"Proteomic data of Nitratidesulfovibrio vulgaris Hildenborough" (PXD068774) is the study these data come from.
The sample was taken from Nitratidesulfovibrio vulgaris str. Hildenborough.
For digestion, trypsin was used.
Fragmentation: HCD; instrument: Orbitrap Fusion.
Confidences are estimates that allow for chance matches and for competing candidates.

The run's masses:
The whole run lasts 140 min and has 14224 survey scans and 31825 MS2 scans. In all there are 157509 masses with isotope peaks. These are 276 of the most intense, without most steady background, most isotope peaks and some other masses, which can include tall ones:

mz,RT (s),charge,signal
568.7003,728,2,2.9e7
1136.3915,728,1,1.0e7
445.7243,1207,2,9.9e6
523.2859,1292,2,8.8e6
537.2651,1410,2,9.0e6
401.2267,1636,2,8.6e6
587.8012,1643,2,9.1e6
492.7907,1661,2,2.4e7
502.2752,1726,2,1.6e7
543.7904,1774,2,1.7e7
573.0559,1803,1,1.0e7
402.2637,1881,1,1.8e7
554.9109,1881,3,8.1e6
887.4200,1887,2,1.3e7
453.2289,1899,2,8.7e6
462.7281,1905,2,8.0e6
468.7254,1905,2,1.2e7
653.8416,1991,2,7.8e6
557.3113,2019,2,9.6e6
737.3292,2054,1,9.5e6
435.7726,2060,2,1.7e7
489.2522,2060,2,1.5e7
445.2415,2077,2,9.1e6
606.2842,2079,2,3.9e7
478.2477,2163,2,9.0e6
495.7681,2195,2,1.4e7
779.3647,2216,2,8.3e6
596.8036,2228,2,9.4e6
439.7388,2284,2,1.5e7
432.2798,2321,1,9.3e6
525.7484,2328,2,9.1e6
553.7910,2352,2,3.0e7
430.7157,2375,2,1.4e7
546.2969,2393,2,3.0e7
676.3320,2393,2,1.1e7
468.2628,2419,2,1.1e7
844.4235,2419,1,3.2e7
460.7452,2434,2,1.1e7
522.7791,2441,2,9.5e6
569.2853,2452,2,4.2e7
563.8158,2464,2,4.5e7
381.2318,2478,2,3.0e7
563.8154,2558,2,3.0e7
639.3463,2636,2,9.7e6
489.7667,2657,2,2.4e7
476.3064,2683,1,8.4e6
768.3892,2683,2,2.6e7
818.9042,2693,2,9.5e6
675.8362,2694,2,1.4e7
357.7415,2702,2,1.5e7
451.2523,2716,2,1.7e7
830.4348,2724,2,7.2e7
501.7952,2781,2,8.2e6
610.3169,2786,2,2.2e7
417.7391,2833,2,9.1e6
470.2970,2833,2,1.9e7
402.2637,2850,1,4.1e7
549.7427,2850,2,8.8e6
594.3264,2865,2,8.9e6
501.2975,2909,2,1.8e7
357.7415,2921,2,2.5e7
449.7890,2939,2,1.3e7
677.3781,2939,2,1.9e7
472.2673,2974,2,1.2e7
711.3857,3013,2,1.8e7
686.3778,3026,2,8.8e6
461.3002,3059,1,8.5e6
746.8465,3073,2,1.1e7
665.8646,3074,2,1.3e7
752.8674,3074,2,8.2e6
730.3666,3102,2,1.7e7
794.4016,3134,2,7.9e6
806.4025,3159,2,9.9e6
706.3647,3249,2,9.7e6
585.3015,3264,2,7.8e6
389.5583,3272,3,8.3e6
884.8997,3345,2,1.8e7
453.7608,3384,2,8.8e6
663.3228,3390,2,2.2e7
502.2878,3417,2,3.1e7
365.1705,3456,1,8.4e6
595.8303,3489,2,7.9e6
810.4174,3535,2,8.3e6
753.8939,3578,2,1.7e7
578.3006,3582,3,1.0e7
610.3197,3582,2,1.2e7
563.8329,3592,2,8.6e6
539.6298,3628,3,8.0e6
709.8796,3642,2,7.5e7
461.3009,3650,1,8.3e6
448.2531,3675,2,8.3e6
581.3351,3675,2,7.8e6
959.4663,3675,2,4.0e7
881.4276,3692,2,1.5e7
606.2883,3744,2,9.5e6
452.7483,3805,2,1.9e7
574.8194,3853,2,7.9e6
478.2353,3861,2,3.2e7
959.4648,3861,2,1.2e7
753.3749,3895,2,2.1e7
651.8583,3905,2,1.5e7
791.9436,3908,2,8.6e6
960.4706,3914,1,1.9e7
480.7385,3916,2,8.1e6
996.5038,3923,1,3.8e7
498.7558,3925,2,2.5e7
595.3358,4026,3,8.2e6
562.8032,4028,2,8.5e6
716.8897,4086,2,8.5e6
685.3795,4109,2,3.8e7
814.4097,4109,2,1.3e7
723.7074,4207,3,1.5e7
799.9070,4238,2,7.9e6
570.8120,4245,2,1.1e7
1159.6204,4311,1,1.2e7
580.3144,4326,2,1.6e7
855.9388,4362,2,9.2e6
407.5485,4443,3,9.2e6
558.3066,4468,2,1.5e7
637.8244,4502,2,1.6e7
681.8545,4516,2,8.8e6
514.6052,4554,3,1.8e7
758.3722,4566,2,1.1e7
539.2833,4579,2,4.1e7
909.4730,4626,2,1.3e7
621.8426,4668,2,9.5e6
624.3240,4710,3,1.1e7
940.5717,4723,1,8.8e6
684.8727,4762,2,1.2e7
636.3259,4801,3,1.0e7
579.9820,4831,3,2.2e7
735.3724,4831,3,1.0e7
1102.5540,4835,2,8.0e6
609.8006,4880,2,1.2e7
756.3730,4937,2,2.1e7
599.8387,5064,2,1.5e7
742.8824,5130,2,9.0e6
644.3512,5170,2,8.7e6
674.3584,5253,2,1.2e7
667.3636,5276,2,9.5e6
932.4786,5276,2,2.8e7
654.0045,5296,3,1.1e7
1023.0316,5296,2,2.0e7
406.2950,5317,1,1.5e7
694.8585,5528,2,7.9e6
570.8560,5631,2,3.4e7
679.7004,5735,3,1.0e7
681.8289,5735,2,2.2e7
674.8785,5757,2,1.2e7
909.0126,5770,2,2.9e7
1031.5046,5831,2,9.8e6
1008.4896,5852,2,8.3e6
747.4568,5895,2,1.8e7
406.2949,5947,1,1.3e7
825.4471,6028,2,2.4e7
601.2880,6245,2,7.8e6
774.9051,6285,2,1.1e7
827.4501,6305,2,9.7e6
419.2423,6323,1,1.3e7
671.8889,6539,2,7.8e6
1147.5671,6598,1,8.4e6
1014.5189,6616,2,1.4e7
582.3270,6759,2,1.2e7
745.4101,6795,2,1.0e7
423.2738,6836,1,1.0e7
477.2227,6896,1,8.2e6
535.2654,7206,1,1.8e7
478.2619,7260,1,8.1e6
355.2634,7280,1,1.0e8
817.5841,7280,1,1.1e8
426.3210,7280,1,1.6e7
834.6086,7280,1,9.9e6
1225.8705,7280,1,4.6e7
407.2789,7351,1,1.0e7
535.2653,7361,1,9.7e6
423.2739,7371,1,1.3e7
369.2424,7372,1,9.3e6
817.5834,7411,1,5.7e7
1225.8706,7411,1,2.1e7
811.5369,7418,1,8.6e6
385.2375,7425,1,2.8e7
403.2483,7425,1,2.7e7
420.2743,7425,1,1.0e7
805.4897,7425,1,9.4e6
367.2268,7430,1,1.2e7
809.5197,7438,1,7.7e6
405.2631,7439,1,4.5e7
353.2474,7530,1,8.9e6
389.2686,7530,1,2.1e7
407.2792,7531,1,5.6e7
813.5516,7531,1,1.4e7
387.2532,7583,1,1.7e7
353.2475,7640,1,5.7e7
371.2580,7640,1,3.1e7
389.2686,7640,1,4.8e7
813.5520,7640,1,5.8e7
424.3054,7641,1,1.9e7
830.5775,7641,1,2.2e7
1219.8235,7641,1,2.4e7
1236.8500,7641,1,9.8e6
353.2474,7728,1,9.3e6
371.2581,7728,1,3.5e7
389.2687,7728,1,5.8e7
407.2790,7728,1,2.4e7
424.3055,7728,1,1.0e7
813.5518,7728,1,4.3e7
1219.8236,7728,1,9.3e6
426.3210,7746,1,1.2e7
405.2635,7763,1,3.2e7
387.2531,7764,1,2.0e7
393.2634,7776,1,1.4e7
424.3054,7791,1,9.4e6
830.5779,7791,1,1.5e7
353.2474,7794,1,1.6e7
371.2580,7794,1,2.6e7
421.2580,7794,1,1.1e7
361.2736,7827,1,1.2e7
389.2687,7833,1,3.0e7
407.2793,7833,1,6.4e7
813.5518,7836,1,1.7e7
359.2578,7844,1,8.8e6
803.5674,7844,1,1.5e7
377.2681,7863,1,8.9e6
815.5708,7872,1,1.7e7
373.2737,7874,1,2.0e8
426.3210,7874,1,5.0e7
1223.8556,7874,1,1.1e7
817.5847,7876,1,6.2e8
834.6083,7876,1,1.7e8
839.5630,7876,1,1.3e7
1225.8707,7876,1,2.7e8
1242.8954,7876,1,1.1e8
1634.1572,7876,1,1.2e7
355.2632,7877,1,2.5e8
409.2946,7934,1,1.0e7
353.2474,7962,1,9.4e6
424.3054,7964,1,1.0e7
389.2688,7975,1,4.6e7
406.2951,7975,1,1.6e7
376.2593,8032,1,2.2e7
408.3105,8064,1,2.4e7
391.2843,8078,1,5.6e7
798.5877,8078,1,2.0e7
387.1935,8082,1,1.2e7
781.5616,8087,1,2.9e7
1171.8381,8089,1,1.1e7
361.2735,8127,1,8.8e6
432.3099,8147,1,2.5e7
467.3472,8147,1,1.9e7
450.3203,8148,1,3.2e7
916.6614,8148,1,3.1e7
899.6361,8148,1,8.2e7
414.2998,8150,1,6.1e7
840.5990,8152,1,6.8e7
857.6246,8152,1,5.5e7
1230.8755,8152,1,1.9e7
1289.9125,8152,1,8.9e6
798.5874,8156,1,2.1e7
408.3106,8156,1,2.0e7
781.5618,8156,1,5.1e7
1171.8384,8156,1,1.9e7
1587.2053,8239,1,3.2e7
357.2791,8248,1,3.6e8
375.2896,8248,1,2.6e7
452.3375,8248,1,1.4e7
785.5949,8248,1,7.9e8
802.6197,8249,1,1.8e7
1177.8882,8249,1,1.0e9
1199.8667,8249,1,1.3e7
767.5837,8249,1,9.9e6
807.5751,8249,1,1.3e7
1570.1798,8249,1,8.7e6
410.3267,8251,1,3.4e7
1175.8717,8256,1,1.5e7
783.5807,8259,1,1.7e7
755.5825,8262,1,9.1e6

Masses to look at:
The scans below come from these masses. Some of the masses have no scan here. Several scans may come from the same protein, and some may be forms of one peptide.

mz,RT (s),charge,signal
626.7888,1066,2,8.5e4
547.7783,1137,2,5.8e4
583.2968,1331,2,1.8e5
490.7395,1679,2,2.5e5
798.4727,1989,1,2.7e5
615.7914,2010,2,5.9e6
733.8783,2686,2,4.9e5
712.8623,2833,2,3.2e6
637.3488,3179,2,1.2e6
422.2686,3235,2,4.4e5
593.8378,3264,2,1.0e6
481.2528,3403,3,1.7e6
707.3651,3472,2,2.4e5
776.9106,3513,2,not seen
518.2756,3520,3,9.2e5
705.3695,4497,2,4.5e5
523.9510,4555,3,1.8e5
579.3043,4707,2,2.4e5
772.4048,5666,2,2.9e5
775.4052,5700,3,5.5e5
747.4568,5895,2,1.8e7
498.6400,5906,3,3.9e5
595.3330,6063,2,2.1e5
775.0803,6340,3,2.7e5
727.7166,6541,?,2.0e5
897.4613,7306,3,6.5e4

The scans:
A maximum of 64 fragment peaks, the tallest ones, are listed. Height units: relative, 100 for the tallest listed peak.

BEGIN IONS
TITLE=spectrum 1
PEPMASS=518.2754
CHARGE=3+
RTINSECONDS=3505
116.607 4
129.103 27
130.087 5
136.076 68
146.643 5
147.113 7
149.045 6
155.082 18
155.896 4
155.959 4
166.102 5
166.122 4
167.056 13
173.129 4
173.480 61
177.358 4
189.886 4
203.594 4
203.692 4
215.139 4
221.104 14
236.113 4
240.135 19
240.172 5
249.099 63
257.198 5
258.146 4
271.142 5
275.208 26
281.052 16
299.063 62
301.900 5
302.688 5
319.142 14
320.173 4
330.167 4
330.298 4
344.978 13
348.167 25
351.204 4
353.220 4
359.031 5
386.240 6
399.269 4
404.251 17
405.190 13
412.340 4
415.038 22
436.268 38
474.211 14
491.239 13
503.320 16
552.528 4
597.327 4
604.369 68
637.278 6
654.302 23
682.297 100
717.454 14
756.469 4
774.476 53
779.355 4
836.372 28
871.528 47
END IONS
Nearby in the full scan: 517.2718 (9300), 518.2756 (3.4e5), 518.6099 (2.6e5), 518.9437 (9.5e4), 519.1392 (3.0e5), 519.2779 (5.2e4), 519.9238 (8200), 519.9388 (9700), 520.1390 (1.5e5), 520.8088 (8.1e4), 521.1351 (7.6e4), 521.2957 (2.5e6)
Peak labels:
129.103 y1-H2O
130.087 y1-NH3
136.076 immonium Y
147.113 y1
155.082 int. PG
215.139 int. IT
221.104 a2
240.135 int. EK-H2O
249.099 b2
257.198 y2-H2O
258.146 int. EK
271.142 int. VGN
275.208 y2
302.688 y5++
320.173 a3
330.167 int. TVE
348.167 b3
386.240 y3-H2O
404.251 y3
405.190 b4
436.268 y8++
503.320 y4
597.327 int. PGITVE
604.369 y5
654.302 a6
682.297 b6
717.454 y6
756.469 y7-H2O
774.476 y7
779.355 b7
836.372 b8
871.528 y8
Proposed peptide: [Gln->pyro-Glu]-QHVGNYPGITVEKK, 99%

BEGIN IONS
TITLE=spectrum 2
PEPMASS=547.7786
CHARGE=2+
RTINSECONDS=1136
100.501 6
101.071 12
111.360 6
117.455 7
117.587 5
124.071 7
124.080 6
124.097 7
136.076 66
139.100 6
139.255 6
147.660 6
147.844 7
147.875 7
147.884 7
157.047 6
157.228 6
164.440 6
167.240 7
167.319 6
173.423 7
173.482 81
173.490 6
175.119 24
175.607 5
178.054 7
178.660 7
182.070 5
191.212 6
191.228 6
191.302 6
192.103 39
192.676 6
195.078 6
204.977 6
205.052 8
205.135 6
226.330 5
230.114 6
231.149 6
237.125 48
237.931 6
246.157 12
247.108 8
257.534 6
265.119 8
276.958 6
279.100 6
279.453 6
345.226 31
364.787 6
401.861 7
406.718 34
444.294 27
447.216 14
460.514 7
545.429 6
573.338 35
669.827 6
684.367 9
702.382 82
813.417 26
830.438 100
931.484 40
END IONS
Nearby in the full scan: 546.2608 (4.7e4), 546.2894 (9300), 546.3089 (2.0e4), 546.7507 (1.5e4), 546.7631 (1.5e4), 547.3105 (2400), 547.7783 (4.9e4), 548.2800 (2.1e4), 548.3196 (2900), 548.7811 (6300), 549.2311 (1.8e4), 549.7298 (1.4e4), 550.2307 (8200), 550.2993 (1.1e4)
Peak labels:
101.071 immonium Q
136.076 immonium Y
175.119 y1
230.114 int. TQ
237.125 a2
246.157 y2
247.108 b2-H2O
265.119 b2
345.226 y3
406.718 y7-H2O++
444.294 y4
573.338 y5
684.367 y6-H2O
702.382 y6
813.417 y7-NH3
830.438 y7
931.484 y8
Proposed peptide: YTQEEVVAR, 99%

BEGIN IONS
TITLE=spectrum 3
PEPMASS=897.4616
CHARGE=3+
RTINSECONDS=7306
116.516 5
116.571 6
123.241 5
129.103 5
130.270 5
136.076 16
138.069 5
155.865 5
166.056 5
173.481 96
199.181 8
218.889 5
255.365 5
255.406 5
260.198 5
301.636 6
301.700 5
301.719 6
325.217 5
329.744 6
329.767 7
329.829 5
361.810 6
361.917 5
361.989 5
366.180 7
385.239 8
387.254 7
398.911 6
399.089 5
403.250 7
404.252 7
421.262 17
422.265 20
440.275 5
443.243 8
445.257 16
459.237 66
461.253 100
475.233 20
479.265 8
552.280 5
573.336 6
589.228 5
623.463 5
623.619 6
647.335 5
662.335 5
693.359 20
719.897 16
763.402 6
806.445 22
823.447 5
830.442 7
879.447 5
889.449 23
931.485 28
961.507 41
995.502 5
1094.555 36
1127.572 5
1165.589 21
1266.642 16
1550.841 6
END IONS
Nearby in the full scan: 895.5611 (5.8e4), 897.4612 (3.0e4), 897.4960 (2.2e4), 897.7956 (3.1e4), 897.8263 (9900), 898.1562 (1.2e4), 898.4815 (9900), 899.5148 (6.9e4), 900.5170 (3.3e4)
Compared with scan 2, this peptide measures about 1595.82 Da heavier. Recurring here: scan 2's y5, y7 and y8.
Peak labels:
136.076 immonium Y
366.180 b3
443.243 b8-H2O++
461.253 b4-H2O
479.265 b4
573.336 y5
647.335 b12-H2O++
693.359 b6
763.402 b14++
806.445 b7
830.442 y7
931.485 y8
1094.555 y9
1165.589 y10
1266.642 y11
Proposed peptide: DIHIVDLPGTYSLTAYTQEEVVAR, 90%

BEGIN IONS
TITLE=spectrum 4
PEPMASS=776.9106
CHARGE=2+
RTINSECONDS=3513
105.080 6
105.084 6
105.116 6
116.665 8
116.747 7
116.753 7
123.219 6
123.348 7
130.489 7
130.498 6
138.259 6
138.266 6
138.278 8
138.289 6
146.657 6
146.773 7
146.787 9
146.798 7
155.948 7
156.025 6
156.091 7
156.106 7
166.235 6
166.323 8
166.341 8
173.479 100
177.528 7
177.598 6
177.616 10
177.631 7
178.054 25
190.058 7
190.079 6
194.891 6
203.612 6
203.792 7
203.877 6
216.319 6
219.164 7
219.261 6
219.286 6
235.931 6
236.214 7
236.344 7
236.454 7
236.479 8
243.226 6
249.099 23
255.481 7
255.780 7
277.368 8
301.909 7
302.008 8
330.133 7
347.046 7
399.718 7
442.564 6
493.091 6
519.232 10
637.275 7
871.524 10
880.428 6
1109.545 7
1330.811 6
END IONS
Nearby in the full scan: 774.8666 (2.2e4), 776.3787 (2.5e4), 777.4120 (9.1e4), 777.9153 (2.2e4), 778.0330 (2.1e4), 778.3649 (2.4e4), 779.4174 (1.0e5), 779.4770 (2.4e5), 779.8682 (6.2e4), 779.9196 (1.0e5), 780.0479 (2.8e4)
Peak labels:
249.099 b2
519.232 b5
871.524 y8
Proposed peptide: [Gln->pyro-Glu]-QHVGNYPGITVEKK, 60%

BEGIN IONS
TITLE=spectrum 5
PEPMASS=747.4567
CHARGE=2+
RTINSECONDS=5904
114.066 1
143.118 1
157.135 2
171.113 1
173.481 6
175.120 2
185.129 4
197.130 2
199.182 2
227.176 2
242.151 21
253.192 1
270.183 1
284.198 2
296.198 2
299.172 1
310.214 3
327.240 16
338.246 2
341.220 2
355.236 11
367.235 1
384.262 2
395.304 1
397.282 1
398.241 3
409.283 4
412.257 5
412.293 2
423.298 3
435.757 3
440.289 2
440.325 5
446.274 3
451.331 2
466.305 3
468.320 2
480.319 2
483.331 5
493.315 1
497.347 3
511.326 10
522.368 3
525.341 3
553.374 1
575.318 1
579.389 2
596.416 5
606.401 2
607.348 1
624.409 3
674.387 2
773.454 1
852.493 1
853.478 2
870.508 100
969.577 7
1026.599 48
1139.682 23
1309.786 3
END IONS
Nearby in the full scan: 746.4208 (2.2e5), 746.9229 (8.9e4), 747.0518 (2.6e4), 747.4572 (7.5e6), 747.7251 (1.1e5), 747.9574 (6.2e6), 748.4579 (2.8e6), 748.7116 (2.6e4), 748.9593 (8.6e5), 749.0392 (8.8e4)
Peak labels:
143.118 int. GL-CO
157.135 a2
171.113 int. GL
175.120 y1
185.129 b2
197.130 int. VP
199.182 int. LL-CO
227.176 int. LL
242.151 b3
270.183 int. LGV
284.198 int. GLL
296.198 int. VPV
327.240 a4
341.220 int. GLLG
355.236 b4
367.235 int. LGVP
435.757 y8++
440.325 a5
446.274 y4
468.320 b5
497.347 a6
525.341 b6
575.318 y5
596.416 a7
606.401 b7-H2O
624.409 b7
674.387 y6
773.454 y7
852.493 y8-H2O
853.478 y8-NH3
870.508 y8
969.577 y9
1026.599 y10
1139.682 y11
1309.786 y13
Proposed peptide: LAGLLGVPVVETVAR, 99%

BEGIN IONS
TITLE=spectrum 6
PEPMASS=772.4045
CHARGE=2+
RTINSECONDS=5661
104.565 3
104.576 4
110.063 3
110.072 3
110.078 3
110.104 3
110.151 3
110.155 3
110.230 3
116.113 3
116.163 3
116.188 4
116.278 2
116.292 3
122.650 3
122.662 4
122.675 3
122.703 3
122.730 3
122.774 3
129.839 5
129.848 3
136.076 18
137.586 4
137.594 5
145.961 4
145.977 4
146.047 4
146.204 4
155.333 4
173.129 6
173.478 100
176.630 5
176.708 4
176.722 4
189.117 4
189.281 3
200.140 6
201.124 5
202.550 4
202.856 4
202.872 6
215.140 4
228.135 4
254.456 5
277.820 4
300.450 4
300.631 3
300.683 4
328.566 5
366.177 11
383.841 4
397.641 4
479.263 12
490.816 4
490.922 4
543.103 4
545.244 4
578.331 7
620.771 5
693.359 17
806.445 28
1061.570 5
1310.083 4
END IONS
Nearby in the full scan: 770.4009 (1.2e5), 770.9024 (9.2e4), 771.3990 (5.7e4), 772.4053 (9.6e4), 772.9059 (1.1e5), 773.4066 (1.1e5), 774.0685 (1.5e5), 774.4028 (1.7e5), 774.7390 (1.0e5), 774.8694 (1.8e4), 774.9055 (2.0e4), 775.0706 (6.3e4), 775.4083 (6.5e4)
Against scan 3, this peptide measures about 1146.57 Da lighter. Shared peaks include that scan's b3, b4, b6 and b7.
Peak labels:
110.072 immonium H
136.076 immonium Y
201.124 a2
215.140 y2-H2O
366.177 b3
479.263 b4
578.331 b5
693.359 b6
806.445 b7
1061.570 b10
Proposed peptide: DIHIVDLPGTYSLT, 80%

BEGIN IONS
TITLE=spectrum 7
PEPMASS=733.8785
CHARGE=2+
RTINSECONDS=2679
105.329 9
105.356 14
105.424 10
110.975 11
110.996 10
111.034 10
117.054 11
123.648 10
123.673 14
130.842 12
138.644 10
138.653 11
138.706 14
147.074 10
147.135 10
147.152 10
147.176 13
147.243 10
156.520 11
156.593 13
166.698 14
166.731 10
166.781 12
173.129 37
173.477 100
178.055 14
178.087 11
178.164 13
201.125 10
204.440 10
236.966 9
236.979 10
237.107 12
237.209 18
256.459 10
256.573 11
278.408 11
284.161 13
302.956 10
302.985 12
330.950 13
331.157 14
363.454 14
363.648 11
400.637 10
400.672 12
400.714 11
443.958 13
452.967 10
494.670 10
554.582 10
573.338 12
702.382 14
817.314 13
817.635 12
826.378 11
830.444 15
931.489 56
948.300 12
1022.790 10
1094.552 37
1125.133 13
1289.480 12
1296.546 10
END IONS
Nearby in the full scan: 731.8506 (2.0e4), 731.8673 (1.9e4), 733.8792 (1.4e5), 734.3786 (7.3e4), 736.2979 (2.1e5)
Compared with scan 2, this peptide measures about 372.20 Da heavier. The peaks in common include that scan's y5, y6, y7 and y8.
Peak labels:
173.129 a2
201.125 b2
284.161 b3-H2O
573.338 y5
702.382 y6
830.444 y7
931.489 y8
1094.552 y9
Proposed peptide: SLTAYTQEEVVAR, 99%

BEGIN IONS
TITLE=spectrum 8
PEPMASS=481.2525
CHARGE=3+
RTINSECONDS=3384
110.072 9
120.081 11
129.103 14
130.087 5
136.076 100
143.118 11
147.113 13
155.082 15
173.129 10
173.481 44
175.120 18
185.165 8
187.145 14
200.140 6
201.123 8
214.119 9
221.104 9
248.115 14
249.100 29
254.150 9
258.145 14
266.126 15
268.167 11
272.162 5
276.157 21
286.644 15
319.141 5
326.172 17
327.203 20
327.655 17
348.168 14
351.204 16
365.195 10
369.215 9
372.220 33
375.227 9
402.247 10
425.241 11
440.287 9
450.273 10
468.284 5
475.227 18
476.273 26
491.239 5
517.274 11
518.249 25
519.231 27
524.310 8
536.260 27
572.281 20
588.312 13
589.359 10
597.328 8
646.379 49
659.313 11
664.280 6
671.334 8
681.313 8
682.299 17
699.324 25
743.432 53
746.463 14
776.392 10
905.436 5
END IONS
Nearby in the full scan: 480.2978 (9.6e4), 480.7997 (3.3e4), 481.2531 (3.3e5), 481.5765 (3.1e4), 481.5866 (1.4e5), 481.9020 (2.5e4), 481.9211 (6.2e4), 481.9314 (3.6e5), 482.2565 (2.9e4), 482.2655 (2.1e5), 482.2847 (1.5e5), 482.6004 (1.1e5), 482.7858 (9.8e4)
Peak labels:
110.072 immonium H
129.103 y1-H2O
130.087 y1-NH3
136.076 immonium Y
147.113 y1
155.082 int. PG
173.129 int. TV-CO
201.123 int. TV
248.115 b2-H2O
249.100 b2-NH3
254.150 int. GIT-H2O
258.145 y2-H2O
266.126 b2
268.167 int. PGI
272.162 int. GIT
276.157 y2
348.168 b3-NH3
365.195 b3
369.215 int. PGIT
372.220 y7++
375.227 y3
468.284 int. PGITV
475.227 b9-NH3++
476.273 y4
518.249 b5-H2O
519.231 b5-NH3
536.260 b5
589.359 y5
597.328 int. PGITVE
646.379 y6
681.313 b6-H2O
682.299 b6-NH3
699.324 b6
743.432 y7
Proposed peptide: QHVGNYPGITVEK, 99%
Another precursor seems to contribute: IVNIVESTADQVR (3+, m/z 481.93): y1 175.120, b3 327.203, y3 402.247, b4 440.287, y4 517.274, y5 588.312, y7 776.392, y8 905.436

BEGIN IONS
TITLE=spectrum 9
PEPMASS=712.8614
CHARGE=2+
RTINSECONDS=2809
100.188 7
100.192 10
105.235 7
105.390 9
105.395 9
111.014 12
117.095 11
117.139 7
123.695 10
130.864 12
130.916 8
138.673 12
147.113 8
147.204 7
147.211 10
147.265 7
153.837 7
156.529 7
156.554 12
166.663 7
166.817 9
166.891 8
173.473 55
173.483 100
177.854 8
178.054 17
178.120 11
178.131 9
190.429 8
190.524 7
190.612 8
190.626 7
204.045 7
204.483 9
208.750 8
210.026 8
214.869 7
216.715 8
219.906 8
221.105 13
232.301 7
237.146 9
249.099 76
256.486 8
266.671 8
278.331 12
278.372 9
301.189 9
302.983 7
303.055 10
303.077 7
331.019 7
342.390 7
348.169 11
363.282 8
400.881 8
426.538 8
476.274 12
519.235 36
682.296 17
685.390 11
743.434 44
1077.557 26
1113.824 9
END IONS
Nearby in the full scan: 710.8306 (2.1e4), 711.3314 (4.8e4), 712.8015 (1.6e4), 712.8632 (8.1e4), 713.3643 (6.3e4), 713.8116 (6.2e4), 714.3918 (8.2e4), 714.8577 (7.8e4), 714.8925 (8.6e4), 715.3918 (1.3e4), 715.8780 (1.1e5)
Compared with scan 8, this peptide measures about 17.03 Da lighter. The peaks in common include scan 8's y1, y4 and y7. Shifted by that mass: scan 8's b2 to 249.099, b3 to 348.169, b5 to 519.235, b6 to 682.296.
Peak labels:
147.113 y1
221.105 a2
249.099 b2
348.169 b3
476.274 y4
519.235 b5
682.296 b6
743.434 y7
1077.557 y10
Proposed peptide: [Gln->pyro-Glu]-QHVGNYPGITVEK, 99%

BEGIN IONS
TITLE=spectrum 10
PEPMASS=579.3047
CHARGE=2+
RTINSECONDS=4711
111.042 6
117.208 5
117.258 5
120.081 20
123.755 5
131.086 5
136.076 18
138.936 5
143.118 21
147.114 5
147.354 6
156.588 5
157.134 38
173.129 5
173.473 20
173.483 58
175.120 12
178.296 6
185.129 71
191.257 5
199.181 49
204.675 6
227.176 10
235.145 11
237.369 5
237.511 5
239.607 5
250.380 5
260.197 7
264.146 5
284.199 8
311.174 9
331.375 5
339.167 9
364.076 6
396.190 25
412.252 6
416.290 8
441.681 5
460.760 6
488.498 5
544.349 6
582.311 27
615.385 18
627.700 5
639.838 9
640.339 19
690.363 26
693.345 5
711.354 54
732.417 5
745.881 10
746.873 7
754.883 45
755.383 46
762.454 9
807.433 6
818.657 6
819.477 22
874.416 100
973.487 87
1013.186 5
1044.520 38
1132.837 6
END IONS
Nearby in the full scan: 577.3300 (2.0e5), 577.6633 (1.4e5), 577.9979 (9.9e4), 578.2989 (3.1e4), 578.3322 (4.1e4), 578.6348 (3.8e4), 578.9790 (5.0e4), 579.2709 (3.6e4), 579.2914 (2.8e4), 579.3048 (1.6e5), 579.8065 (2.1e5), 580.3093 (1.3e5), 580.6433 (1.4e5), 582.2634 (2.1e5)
Peak labels:
136.076 immonium Y
157.134 a2
175.120 y1
185.129 b2
284.199 b3
582.311 y4
693.345 y5-H2O
711.354 y5
874.416 y6
973.487 y7
1044.520 y8
Proposed peptide: IAVYEMLYR, 99%

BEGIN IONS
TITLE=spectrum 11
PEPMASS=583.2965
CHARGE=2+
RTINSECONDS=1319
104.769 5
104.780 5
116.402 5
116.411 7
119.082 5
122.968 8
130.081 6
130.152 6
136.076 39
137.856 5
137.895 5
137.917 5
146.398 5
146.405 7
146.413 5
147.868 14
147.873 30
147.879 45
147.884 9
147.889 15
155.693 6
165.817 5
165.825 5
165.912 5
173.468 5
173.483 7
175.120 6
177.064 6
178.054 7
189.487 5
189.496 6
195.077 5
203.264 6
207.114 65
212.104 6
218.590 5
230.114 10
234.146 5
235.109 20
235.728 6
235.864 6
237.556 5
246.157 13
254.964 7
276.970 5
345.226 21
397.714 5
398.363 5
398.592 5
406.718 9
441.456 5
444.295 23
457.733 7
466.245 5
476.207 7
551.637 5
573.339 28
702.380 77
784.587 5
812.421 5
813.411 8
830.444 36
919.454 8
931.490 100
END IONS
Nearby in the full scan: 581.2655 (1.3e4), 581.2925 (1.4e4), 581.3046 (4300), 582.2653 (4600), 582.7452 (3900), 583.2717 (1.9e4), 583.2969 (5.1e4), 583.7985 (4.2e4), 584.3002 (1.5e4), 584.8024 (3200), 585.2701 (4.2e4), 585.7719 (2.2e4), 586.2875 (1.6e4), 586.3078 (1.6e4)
Against scan 2, this peptide measures about 71.04 Da heavier. Shared peaks include scan 2's y1, y2, y3, y4, y5, y6, y7 and y8.
Peak labels:
136.076 immonium Y
175.120 y1
207.114 a2
212.104 int. TQ-H2O
230.114 int. TQ
235.109 b2
246.157 y2
345.226 y3
406.718 y7-H2O++
444.295 y4
457.733 y8-NH3++
466.245 y8++
573.339 y5
702.380 y6
812.421 y7-H2O
813.411 y7-NH3
830.444 y7
931.490 y8
Proposed peptide: AYTQEEVVAR, 99%

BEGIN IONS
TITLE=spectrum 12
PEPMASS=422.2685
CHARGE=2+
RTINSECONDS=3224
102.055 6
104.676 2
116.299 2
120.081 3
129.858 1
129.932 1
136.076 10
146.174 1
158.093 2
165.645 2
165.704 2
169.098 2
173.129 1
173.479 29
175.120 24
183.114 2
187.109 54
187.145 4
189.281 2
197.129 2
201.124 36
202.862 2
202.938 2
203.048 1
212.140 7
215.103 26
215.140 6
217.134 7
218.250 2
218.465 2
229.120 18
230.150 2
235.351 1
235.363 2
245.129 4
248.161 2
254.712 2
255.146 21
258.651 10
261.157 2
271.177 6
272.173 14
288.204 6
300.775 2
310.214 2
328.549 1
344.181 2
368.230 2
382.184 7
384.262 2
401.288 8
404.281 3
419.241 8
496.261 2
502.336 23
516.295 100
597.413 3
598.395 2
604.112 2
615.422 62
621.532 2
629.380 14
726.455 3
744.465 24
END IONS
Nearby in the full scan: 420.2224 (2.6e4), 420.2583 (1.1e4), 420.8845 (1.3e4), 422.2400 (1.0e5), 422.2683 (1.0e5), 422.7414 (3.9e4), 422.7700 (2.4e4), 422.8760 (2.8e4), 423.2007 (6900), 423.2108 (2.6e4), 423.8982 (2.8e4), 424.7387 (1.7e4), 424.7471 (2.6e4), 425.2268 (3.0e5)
Peak labels:
102.055 immonium E
158.093 y1-NH3
175.120 y1
201.124 a2
229.120 b2
271.177 y2-NH3
288.204 y2
344.181 int. ELT
384.262 y3-NH3
401.288 y3
502.336 y4
597.413 y5-H2O
598.395 y5-NH3
615.422 y5
726.455 y6-H2O
744.465 y6
Proposed peptide: VELTLLR, 99%

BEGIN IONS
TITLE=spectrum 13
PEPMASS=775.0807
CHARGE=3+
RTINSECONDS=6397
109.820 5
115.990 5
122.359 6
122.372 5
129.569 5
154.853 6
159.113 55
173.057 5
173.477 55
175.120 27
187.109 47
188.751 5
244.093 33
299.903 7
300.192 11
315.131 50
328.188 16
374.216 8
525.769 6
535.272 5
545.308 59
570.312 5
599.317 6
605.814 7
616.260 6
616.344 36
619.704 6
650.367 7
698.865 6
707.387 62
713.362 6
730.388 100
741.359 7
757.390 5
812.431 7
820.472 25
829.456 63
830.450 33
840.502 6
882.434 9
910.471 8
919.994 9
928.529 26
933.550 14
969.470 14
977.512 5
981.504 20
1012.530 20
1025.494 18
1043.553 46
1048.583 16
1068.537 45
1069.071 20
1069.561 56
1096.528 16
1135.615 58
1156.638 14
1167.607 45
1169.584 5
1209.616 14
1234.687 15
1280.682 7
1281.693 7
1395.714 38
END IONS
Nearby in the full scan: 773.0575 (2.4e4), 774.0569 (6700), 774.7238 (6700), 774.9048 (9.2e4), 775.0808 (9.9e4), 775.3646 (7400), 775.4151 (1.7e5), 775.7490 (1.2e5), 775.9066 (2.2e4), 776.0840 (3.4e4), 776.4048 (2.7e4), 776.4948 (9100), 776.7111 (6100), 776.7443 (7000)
Peak labels:
159.113 a2
175.120 y1
187.109 b2
300.192 b3
328.188 int. VID
525.769 b10-H2O++
545.308 y5
570.312 y11-NH3++
599.317 y6-NH3
616.344 y6
713.362 y7-NH3
730.388 y7
757.390 b7
812.431 y8-NH3
829.456 y8
928.529 y9
969.470 b9
1012.530 y19++
1043.553 y10
1068.537 b10
1069.071 y20++
1156.638 y11
1167.607 b11
1280.682 b12
1281.693 b12 M+1
1395.714 b13
Proposed peptide: SVLADDRPDVVIDVVNAGALER, 99%

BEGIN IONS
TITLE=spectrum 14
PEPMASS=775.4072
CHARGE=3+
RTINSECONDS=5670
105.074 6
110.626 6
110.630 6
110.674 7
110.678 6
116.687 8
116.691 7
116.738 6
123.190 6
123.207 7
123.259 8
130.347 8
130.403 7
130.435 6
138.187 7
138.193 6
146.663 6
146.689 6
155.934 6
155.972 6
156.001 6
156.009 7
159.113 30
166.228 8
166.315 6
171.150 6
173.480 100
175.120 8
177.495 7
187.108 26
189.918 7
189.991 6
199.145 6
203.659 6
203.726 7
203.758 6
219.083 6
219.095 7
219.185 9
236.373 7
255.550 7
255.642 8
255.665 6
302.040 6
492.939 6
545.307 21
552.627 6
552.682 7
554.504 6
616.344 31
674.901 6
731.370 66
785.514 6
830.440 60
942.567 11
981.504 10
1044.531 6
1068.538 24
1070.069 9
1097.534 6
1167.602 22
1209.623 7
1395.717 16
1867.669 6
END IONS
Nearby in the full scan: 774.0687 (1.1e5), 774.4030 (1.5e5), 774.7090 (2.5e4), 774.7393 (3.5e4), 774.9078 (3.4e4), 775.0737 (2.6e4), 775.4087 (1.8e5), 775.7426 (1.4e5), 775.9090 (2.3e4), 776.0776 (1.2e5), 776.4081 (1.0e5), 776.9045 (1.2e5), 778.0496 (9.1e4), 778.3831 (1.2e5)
Compared with scan 13, the neutral mass is about 0.98 Da heavier. Recurring here: that scan's b2, b10, b11, b13, y1, y5 and y6. Moved by the same mass: scan 13's y7 to 731.370, y8 to 830.440, y10 to 1044.531.
Peak labels:
159.113 a2
171.150 int. VV-CO
175.120 y1
187.108 b2
199.145 int. VV
545.307 y5
616.344 y6
731.370 y7
830.440 y8
1044.531 y10
1068.538 b10
1167.602 b11
1395.717 b13
Proposed peptide: SVLADDRPDVVIDVVN[Deamidated]AGALER, 90%

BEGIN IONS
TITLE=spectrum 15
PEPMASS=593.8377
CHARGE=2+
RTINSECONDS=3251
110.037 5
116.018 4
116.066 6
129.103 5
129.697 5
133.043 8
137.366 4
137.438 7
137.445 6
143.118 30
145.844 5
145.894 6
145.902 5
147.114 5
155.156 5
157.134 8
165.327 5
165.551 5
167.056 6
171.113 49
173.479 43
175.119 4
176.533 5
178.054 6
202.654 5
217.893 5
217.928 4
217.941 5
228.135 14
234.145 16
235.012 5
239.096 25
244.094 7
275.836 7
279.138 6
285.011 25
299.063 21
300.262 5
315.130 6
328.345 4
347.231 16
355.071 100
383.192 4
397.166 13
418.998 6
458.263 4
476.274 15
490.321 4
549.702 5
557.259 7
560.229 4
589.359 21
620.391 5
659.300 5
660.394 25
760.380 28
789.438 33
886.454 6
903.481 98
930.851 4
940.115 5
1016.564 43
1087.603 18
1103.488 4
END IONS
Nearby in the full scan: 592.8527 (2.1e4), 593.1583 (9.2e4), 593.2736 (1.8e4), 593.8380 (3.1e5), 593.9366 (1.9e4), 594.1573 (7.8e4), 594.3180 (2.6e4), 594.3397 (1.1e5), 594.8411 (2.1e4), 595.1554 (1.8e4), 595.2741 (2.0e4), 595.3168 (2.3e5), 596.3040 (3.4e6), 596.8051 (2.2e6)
Peak labels:
129.103 y1-H2O
143.118 a2
147.114 y1
171.113 b2
228.135 int. IN
234.145 y2
244.094 int. NE
315.130 int. NEA
347.231 y3
458.263 y4-H2O
476.274 y4
589.359 y5
660.394 y6
789.438 y7
886.454 y8-NH3
903.481 y8
1016.564 y9
1087.603 y10
Proposed peptide: VAINEALELSK, 99%

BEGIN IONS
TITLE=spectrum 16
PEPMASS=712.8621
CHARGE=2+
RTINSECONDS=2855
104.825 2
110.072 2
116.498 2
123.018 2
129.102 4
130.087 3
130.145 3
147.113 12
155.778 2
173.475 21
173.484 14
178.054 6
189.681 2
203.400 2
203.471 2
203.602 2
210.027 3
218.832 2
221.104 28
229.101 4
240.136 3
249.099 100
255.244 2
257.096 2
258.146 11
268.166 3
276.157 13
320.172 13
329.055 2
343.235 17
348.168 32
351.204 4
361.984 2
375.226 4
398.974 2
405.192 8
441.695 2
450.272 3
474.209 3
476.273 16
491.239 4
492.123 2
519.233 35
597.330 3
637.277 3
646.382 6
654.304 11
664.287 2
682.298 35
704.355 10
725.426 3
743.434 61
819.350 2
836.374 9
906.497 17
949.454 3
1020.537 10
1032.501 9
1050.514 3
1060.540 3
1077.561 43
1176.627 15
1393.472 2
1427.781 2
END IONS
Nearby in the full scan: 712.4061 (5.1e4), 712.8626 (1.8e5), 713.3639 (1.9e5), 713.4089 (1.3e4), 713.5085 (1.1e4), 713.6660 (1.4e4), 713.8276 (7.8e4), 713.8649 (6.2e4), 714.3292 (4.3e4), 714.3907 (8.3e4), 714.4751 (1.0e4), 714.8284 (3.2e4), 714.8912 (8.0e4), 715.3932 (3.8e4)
The same precursor as scan 9. Shared peaks include scan 9's b2, b3, b5, b6, y1, y4, y7 and y10.
Peak labels:
110.072 immonium H
129.102 y1-H2O
130.087 y1-NH3
147.113 y1
221.104 a2
249.099 b2
258.146 y2-H2O
268.166 int. PGI
276.157 y2
320.172 a3
348.168 b3
375.226 y3
405.192 b4
476.273 y4
491.239 a5
519.233 b5
597.330 int. PGITVE
646.382 y6
654.304 a6
664.287 b6-H2O
682.298 b6
704.355 p-NH3++
725.426 y7-H2O
743.434 y7
819.350 b8-NH3
836.374 b8
906.497 y8
949.454 b9
1020.537 y9
1032.501 b10-H2O
1050.514 b10
1060.540 y10-NH3
1077.561 y10
1176.627 y11
Proposed peptide: [Gln->pyro-Glu]-QHVGNYPGITVEK, 99%

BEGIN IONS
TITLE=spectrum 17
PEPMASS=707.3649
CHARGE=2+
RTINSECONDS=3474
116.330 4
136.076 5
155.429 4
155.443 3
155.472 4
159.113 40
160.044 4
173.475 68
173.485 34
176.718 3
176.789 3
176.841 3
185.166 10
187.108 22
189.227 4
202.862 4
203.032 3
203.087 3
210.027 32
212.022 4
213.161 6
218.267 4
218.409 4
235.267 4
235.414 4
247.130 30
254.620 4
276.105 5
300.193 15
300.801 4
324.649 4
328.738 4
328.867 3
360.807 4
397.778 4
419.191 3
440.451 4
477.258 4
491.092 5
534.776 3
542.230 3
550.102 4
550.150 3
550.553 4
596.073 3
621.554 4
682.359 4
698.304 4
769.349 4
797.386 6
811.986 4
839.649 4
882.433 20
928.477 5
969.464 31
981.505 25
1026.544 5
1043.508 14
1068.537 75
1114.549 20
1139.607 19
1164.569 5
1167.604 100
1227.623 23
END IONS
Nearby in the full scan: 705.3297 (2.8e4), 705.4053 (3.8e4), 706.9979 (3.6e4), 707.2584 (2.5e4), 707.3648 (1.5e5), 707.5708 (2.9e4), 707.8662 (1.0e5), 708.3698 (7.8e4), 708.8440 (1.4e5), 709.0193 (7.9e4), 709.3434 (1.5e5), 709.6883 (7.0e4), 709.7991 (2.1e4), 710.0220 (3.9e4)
Against scan 13, the neutral mass is about 909.51 Da lighter. Recurring here: that scan's b2, b3, b9, b10 and b11. Shifted by that mass: that scan's y11 to 247.130 (y2 here).
Peak labels:
159.113 a2
185.166 int. VL-CO
187.108 b2
213.161 int. VL
247.130 y2
300.193 b3
534.776 b10++
928.477 y8
969.464 b9
1043.508 y9
1068.537 b10
1114.549 y10
1139.607 a11
1167.604 b11
1227.623 y11
Proposed peptide: SVLADDRPDVVID, 99%

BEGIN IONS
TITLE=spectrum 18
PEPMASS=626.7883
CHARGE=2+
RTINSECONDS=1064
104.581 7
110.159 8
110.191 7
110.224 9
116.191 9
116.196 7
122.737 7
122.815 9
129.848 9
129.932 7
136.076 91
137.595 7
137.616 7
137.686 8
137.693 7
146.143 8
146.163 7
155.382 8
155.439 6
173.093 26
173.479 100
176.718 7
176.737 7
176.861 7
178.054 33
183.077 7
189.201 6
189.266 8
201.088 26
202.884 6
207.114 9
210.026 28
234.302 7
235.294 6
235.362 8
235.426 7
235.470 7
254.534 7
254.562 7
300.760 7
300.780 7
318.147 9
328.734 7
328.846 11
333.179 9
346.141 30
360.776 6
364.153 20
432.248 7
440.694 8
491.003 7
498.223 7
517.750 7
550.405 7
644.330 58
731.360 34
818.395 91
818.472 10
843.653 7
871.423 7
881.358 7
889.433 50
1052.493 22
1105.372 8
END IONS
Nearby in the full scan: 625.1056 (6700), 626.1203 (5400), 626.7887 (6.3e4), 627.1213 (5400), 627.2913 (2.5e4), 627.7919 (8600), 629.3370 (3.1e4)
Peak labels:
136.076 immonium Y
173.093 a2
183.077 b2-H2O
201.088 b2
333.179 y3
346.141 b3-H2O
364.153 b3
432.248 y4
498.223 int. PDVAD
517.750 y10-H2O++
644.330 y6
731.360 y7
818.395 y8
871.423 y9-H2O
889.433 y9
1052.493 y10
Proposed peptide: EAYASSPDVADK, 99%

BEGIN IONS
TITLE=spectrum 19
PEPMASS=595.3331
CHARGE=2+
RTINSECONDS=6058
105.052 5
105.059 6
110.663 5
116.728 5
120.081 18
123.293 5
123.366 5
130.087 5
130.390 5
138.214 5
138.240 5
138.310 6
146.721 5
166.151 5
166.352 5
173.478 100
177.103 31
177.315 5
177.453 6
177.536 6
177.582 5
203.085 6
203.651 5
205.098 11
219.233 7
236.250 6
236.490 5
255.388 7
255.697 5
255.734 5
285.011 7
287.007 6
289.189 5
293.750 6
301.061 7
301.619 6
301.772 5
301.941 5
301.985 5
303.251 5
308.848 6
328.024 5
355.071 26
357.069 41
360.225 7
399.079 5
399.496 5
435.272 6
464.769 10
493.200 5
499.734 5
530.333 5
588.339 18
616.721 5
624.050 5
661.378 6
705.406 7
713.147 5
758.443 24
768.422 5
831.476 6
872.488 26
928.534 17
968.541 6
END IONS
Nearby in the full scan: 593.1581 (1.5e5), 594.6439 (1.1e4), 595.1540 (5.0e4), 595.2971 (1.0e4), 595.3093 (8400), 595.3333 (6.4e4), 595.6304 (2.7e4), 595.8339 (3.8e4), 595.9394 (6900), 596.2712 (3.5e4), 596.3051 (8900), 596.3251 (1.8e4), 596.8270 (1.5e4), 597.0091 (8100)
Peak labels:
120.081 immonium F
130.087 y1-NH3
177.103 a2
205.098 b2
289.189 y3
360.225 y4
588.339 y6
758.443 y8
872.488 y9
968.541 y10-NH3
Proposed peptide: GFINGILDAAAK, 99%
Another precursor seems to contribute: EMPGLMELIR (2+, m/z 594.81): y4 530.333, y5 661.378, y7 831.476, y8 928.534

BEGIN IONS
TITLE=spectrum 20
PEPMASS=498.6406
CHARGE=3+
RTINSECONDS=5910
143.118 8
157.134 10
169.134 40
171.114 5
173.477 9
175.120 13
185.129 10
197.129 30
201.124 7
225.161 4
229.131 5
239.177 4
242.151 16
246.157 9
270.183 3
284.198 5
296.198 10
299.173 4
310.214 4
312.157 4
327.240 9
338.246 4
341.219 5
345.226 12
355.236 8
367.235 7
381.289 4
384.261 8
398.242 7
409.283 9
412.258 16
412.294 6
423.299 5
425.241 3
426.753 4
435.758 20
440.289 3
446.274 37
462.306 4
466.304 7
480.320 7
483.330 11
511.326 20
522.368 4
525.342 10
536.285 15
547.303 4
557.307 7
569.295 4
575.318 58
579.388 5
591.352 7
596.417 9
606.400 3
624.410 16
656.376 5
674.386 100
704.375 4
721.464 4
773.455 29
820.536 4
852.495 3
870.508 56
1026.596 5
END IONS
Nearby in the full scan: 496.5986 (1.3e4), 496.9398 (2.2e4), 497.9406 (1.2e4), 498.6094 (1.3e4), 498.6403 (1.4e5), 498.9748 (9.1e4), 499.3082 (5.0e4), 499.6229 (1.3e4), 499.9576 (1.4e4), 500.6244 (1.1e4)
Same neutral mass as scan 5, at another charge and at about the same time. The peaks in common include that scan's y1, y4, y5, y6, y7, y8, y8++ and y10.
Peak labels:
143.118 int. GL-CO
157.134 a2
169.134 int. VP-CO
171.114 int. GL
175.120 y1
185.129 b2
197.129 int. VP
201.124 int. TV
229.131 y2-NH3
242.151 b3
246.157 y2
270.183 int. LGV
284.198 int. GLL
296.198 int. VPV
327.240 a4
341.219 int. GLLG
345.226 y3
355.236 b4
367.235 int. LGVP
425.241 int. PVVE
426.753 y8-H2O++
435.758 y8++
446.274 y4
525.342 b6
557.307 y5-H2O
575.318 y5
596.417 a7
606.400 b7-H2O
624.410 b7
656.376 y6-H2O
674.386 y6
721.464 b8
773.455 y7
820.536 b9
852.495 y8-H2O
870.508 y8
1026.596 y10
Proposed peptide: LAGLLGVPVVETVAR, 99%

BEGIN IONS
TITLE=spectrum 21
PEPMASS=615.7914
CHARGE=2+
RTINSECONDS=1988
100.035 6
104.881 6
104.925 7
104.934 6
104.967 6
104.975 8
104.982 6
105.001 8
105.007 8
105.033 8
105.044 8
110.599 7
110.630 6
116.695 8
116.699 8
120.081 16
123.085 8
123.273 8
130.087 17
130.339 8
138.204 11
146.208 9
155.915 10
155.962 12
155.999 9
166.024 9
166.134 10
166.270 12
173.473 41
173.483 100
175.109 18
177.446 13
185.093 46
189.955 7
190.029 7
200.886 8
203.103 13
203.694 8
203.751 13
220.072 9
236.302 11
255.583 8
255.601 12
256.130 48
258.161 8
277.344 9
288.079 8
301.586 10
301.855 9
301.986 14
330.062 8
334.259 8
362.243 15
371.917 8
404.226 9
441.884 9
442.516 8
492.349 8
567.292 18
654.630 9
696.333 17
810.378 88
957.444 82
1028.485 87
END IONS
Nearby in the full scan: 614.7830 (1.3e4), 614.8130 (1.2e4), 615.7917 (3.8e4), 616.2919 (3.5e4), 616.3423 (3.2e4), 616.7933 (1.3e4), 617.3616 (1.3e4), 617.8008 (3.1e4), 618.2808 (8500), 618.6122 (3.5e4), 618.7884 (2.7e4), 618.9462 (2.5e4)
Peak labels:
120.081 immonium F
175.109 a2
185.093 b2-H2O
203.103 b2
256.130 b3-H2O
404.226 y4
567.292 y5
696.333 y6
810.378 y7
957.444 y8
1028.485 y9
Proposed peptide: TTAFNEYTGAR, 99%

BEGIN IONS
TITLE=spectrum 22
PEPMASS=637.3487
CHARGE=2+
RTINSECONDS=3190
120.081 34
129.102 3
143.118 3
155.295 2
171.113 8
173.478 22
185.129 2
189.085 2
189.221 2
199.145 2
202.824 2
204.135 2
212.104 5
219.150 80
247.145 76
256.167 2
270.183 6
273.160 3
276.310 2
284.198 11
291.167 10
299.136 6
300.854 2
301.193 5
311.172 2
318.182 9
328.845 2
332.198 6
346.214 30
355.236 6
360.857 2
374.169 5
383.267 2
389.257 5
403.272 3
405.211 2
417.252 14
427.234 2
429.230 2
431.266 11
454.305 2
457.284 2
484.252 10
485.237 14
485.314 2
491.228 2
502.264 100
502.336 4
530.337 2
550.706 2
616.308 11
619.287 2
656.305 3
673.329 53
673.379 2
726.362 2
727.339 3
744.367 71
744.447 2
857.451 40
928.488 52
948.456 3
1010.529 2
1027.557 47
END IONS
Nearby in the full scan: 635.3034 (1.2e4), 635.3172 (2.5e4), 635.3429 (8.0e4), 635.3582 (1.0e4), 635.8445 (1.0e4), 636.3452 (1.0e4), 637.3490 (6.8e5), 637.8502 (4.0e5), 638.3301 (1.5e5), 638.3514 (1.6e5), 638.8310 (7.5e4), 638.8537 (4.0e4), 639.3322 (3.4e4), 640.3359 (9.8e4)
Peak labels:
120.081 immonium F
129.102 y1-H2O
143.118 int. VA-CO
171.113 int. VA
185.129 int. AL
199.145 int. VV
204.135 y2
212.104 int. NP
219.150 a2
247.145 b2
256.167 int. ALA
270.183 int. VVA
273.160 y3-H2O
284.198 int. VAL
291.167 y3
299.136 int. PNS
346.214 b3
355.236 int. VALA
383.267 int. VVAL
389.257 a4
405.211 y4
417.252 b4
429.230 y9++
484.252 y5-H2O
485.237 y5-NH3
502.264 y5
530.337 b5
616.308 y6
656.305 y7-NH3
673.329 y7
726.362 y8-H2O
727.339 y8-NH3
744.367 y8
857.451 y9
928.488 y10
1010.529 y11-NH3
1027.557 y11
Proposed peptide: FVVALAGNPNSGK, 99%

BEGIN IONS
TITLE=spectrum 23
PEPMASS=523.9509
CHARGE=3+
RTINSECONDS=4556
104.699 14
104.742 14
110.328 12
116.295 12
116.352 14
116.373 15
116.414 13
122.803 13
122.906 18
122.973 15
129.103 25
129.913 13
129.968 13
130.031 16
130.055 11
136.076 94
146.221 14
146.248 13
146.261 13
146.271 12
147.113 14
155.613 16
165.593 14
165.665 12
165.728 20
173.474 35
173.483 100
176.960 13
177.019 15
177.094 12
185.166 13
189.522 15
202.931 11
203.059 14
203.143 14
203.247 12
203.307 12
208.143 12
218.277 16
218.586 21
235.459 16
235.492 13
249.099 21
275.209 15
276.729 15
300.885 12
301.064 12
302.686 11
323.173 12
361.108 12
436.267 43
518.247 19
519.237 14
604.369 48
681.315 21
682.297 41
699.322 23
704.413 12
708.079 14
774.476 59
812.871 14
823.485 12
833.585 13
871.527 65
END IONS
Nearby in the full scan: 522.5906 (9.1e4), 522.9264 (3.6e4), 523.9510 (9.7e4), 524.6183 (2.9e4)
Relative to scan 1, the neutral mass is about 17.03 Da heavier. Shared peaks include that scan's y1, y2, y5, y5++, y7, y8 and y8++. Moved by the same mass: scan 1's b6 to 699.322.
Peak labels:
129.103 y1-H2O
136.076 immonium Y
147.113 y1
249.099 b2-NH3
275.209 y2
302.686 y5++
436.267 y8++
518.247 b5-H2O
519.237 b5-NH3
604.369 y5
681.315 b6-H2O
682.297 b6-NH3
699.322 b6
774.476 y7
871.527 y8
Proposed peptide: QHVGNYPGITVEKK, 90%

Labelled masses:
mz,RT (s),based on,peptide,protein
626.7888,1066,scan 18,EAYASSPDVADK,nusB
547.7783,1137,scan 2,YTQEEVVAR,feoB
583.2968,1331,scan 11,AYTQEEVVAR,feoB
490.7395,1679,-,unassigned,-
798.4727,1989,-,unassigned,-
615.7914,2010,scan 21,TTAFNEYTGAR,feoB
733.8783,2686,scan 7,SLTAYTQEEVVAR,feoB
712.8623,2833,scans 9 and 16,[Gln->pyro-Glu]-QHVGNYPGITVEK,feoB
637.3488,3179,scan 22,FVVALAGNPNSGK,feoB
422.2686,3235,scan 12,VELTLLR,nusB
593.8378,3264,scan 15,VAINEALELSK,nusB
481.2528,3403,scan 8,QHVGNYPGITVEK,feoB
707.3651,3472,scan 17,SVLADDRPDVVID,feoB
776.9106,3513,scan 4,[Gln->pyro-Glu]-QHVGNYPGITVEKK (uncertain),"feoB, if the peptide is right"
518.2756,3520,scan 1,[Gln->pyro-Glu]-QHVGNYPGITVEKK,feoB
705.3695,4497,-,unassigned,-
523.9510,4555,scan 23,QHVGNYPGITVEKK,feoB
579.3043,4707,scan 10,IAVYEMLYR,nusB
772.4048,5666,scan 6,DIHIVDLPGTYSLT (uncertain),"feoB, if the peptide is right"
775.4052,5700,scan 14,SVLADDRPDVVIDVVN[Deamidated]AGALER,feoB
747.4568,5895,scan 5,LAGLLGVPVVETVAR,feoB
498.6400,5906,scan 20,LAGLLGVPVVETVAR,feoB
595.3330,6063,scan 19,GFINGILDAAAK,nusB
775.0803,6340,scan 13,SVLADDRPDVVIDVVNAGALER,feoB
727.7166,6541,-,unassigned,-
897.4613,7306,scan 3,DIHIVDLPGTYSLTAYTQEEVVAR,feoB

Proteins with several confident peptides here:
- Scans 1, 2, 3, 5, 7, 8, 9, 11, 13, 14, 16, 17, 20, 21, 22 and 23: 11 peptides of Ferrous iron transport protein B (feoB, Q728N2). These scans cover residues 5-42, 52-97 and 134-148 of its 732 residues. Scans 4 and 6 may belong here too.
- Scans 10, 12, 15, 18 and 19: 5 peptides of Transcription antitermination protein NusB (nusB, Q72CT6). These scans cover residues 36-47, 90-105, 112-122 and 131-142 of its 153 residues.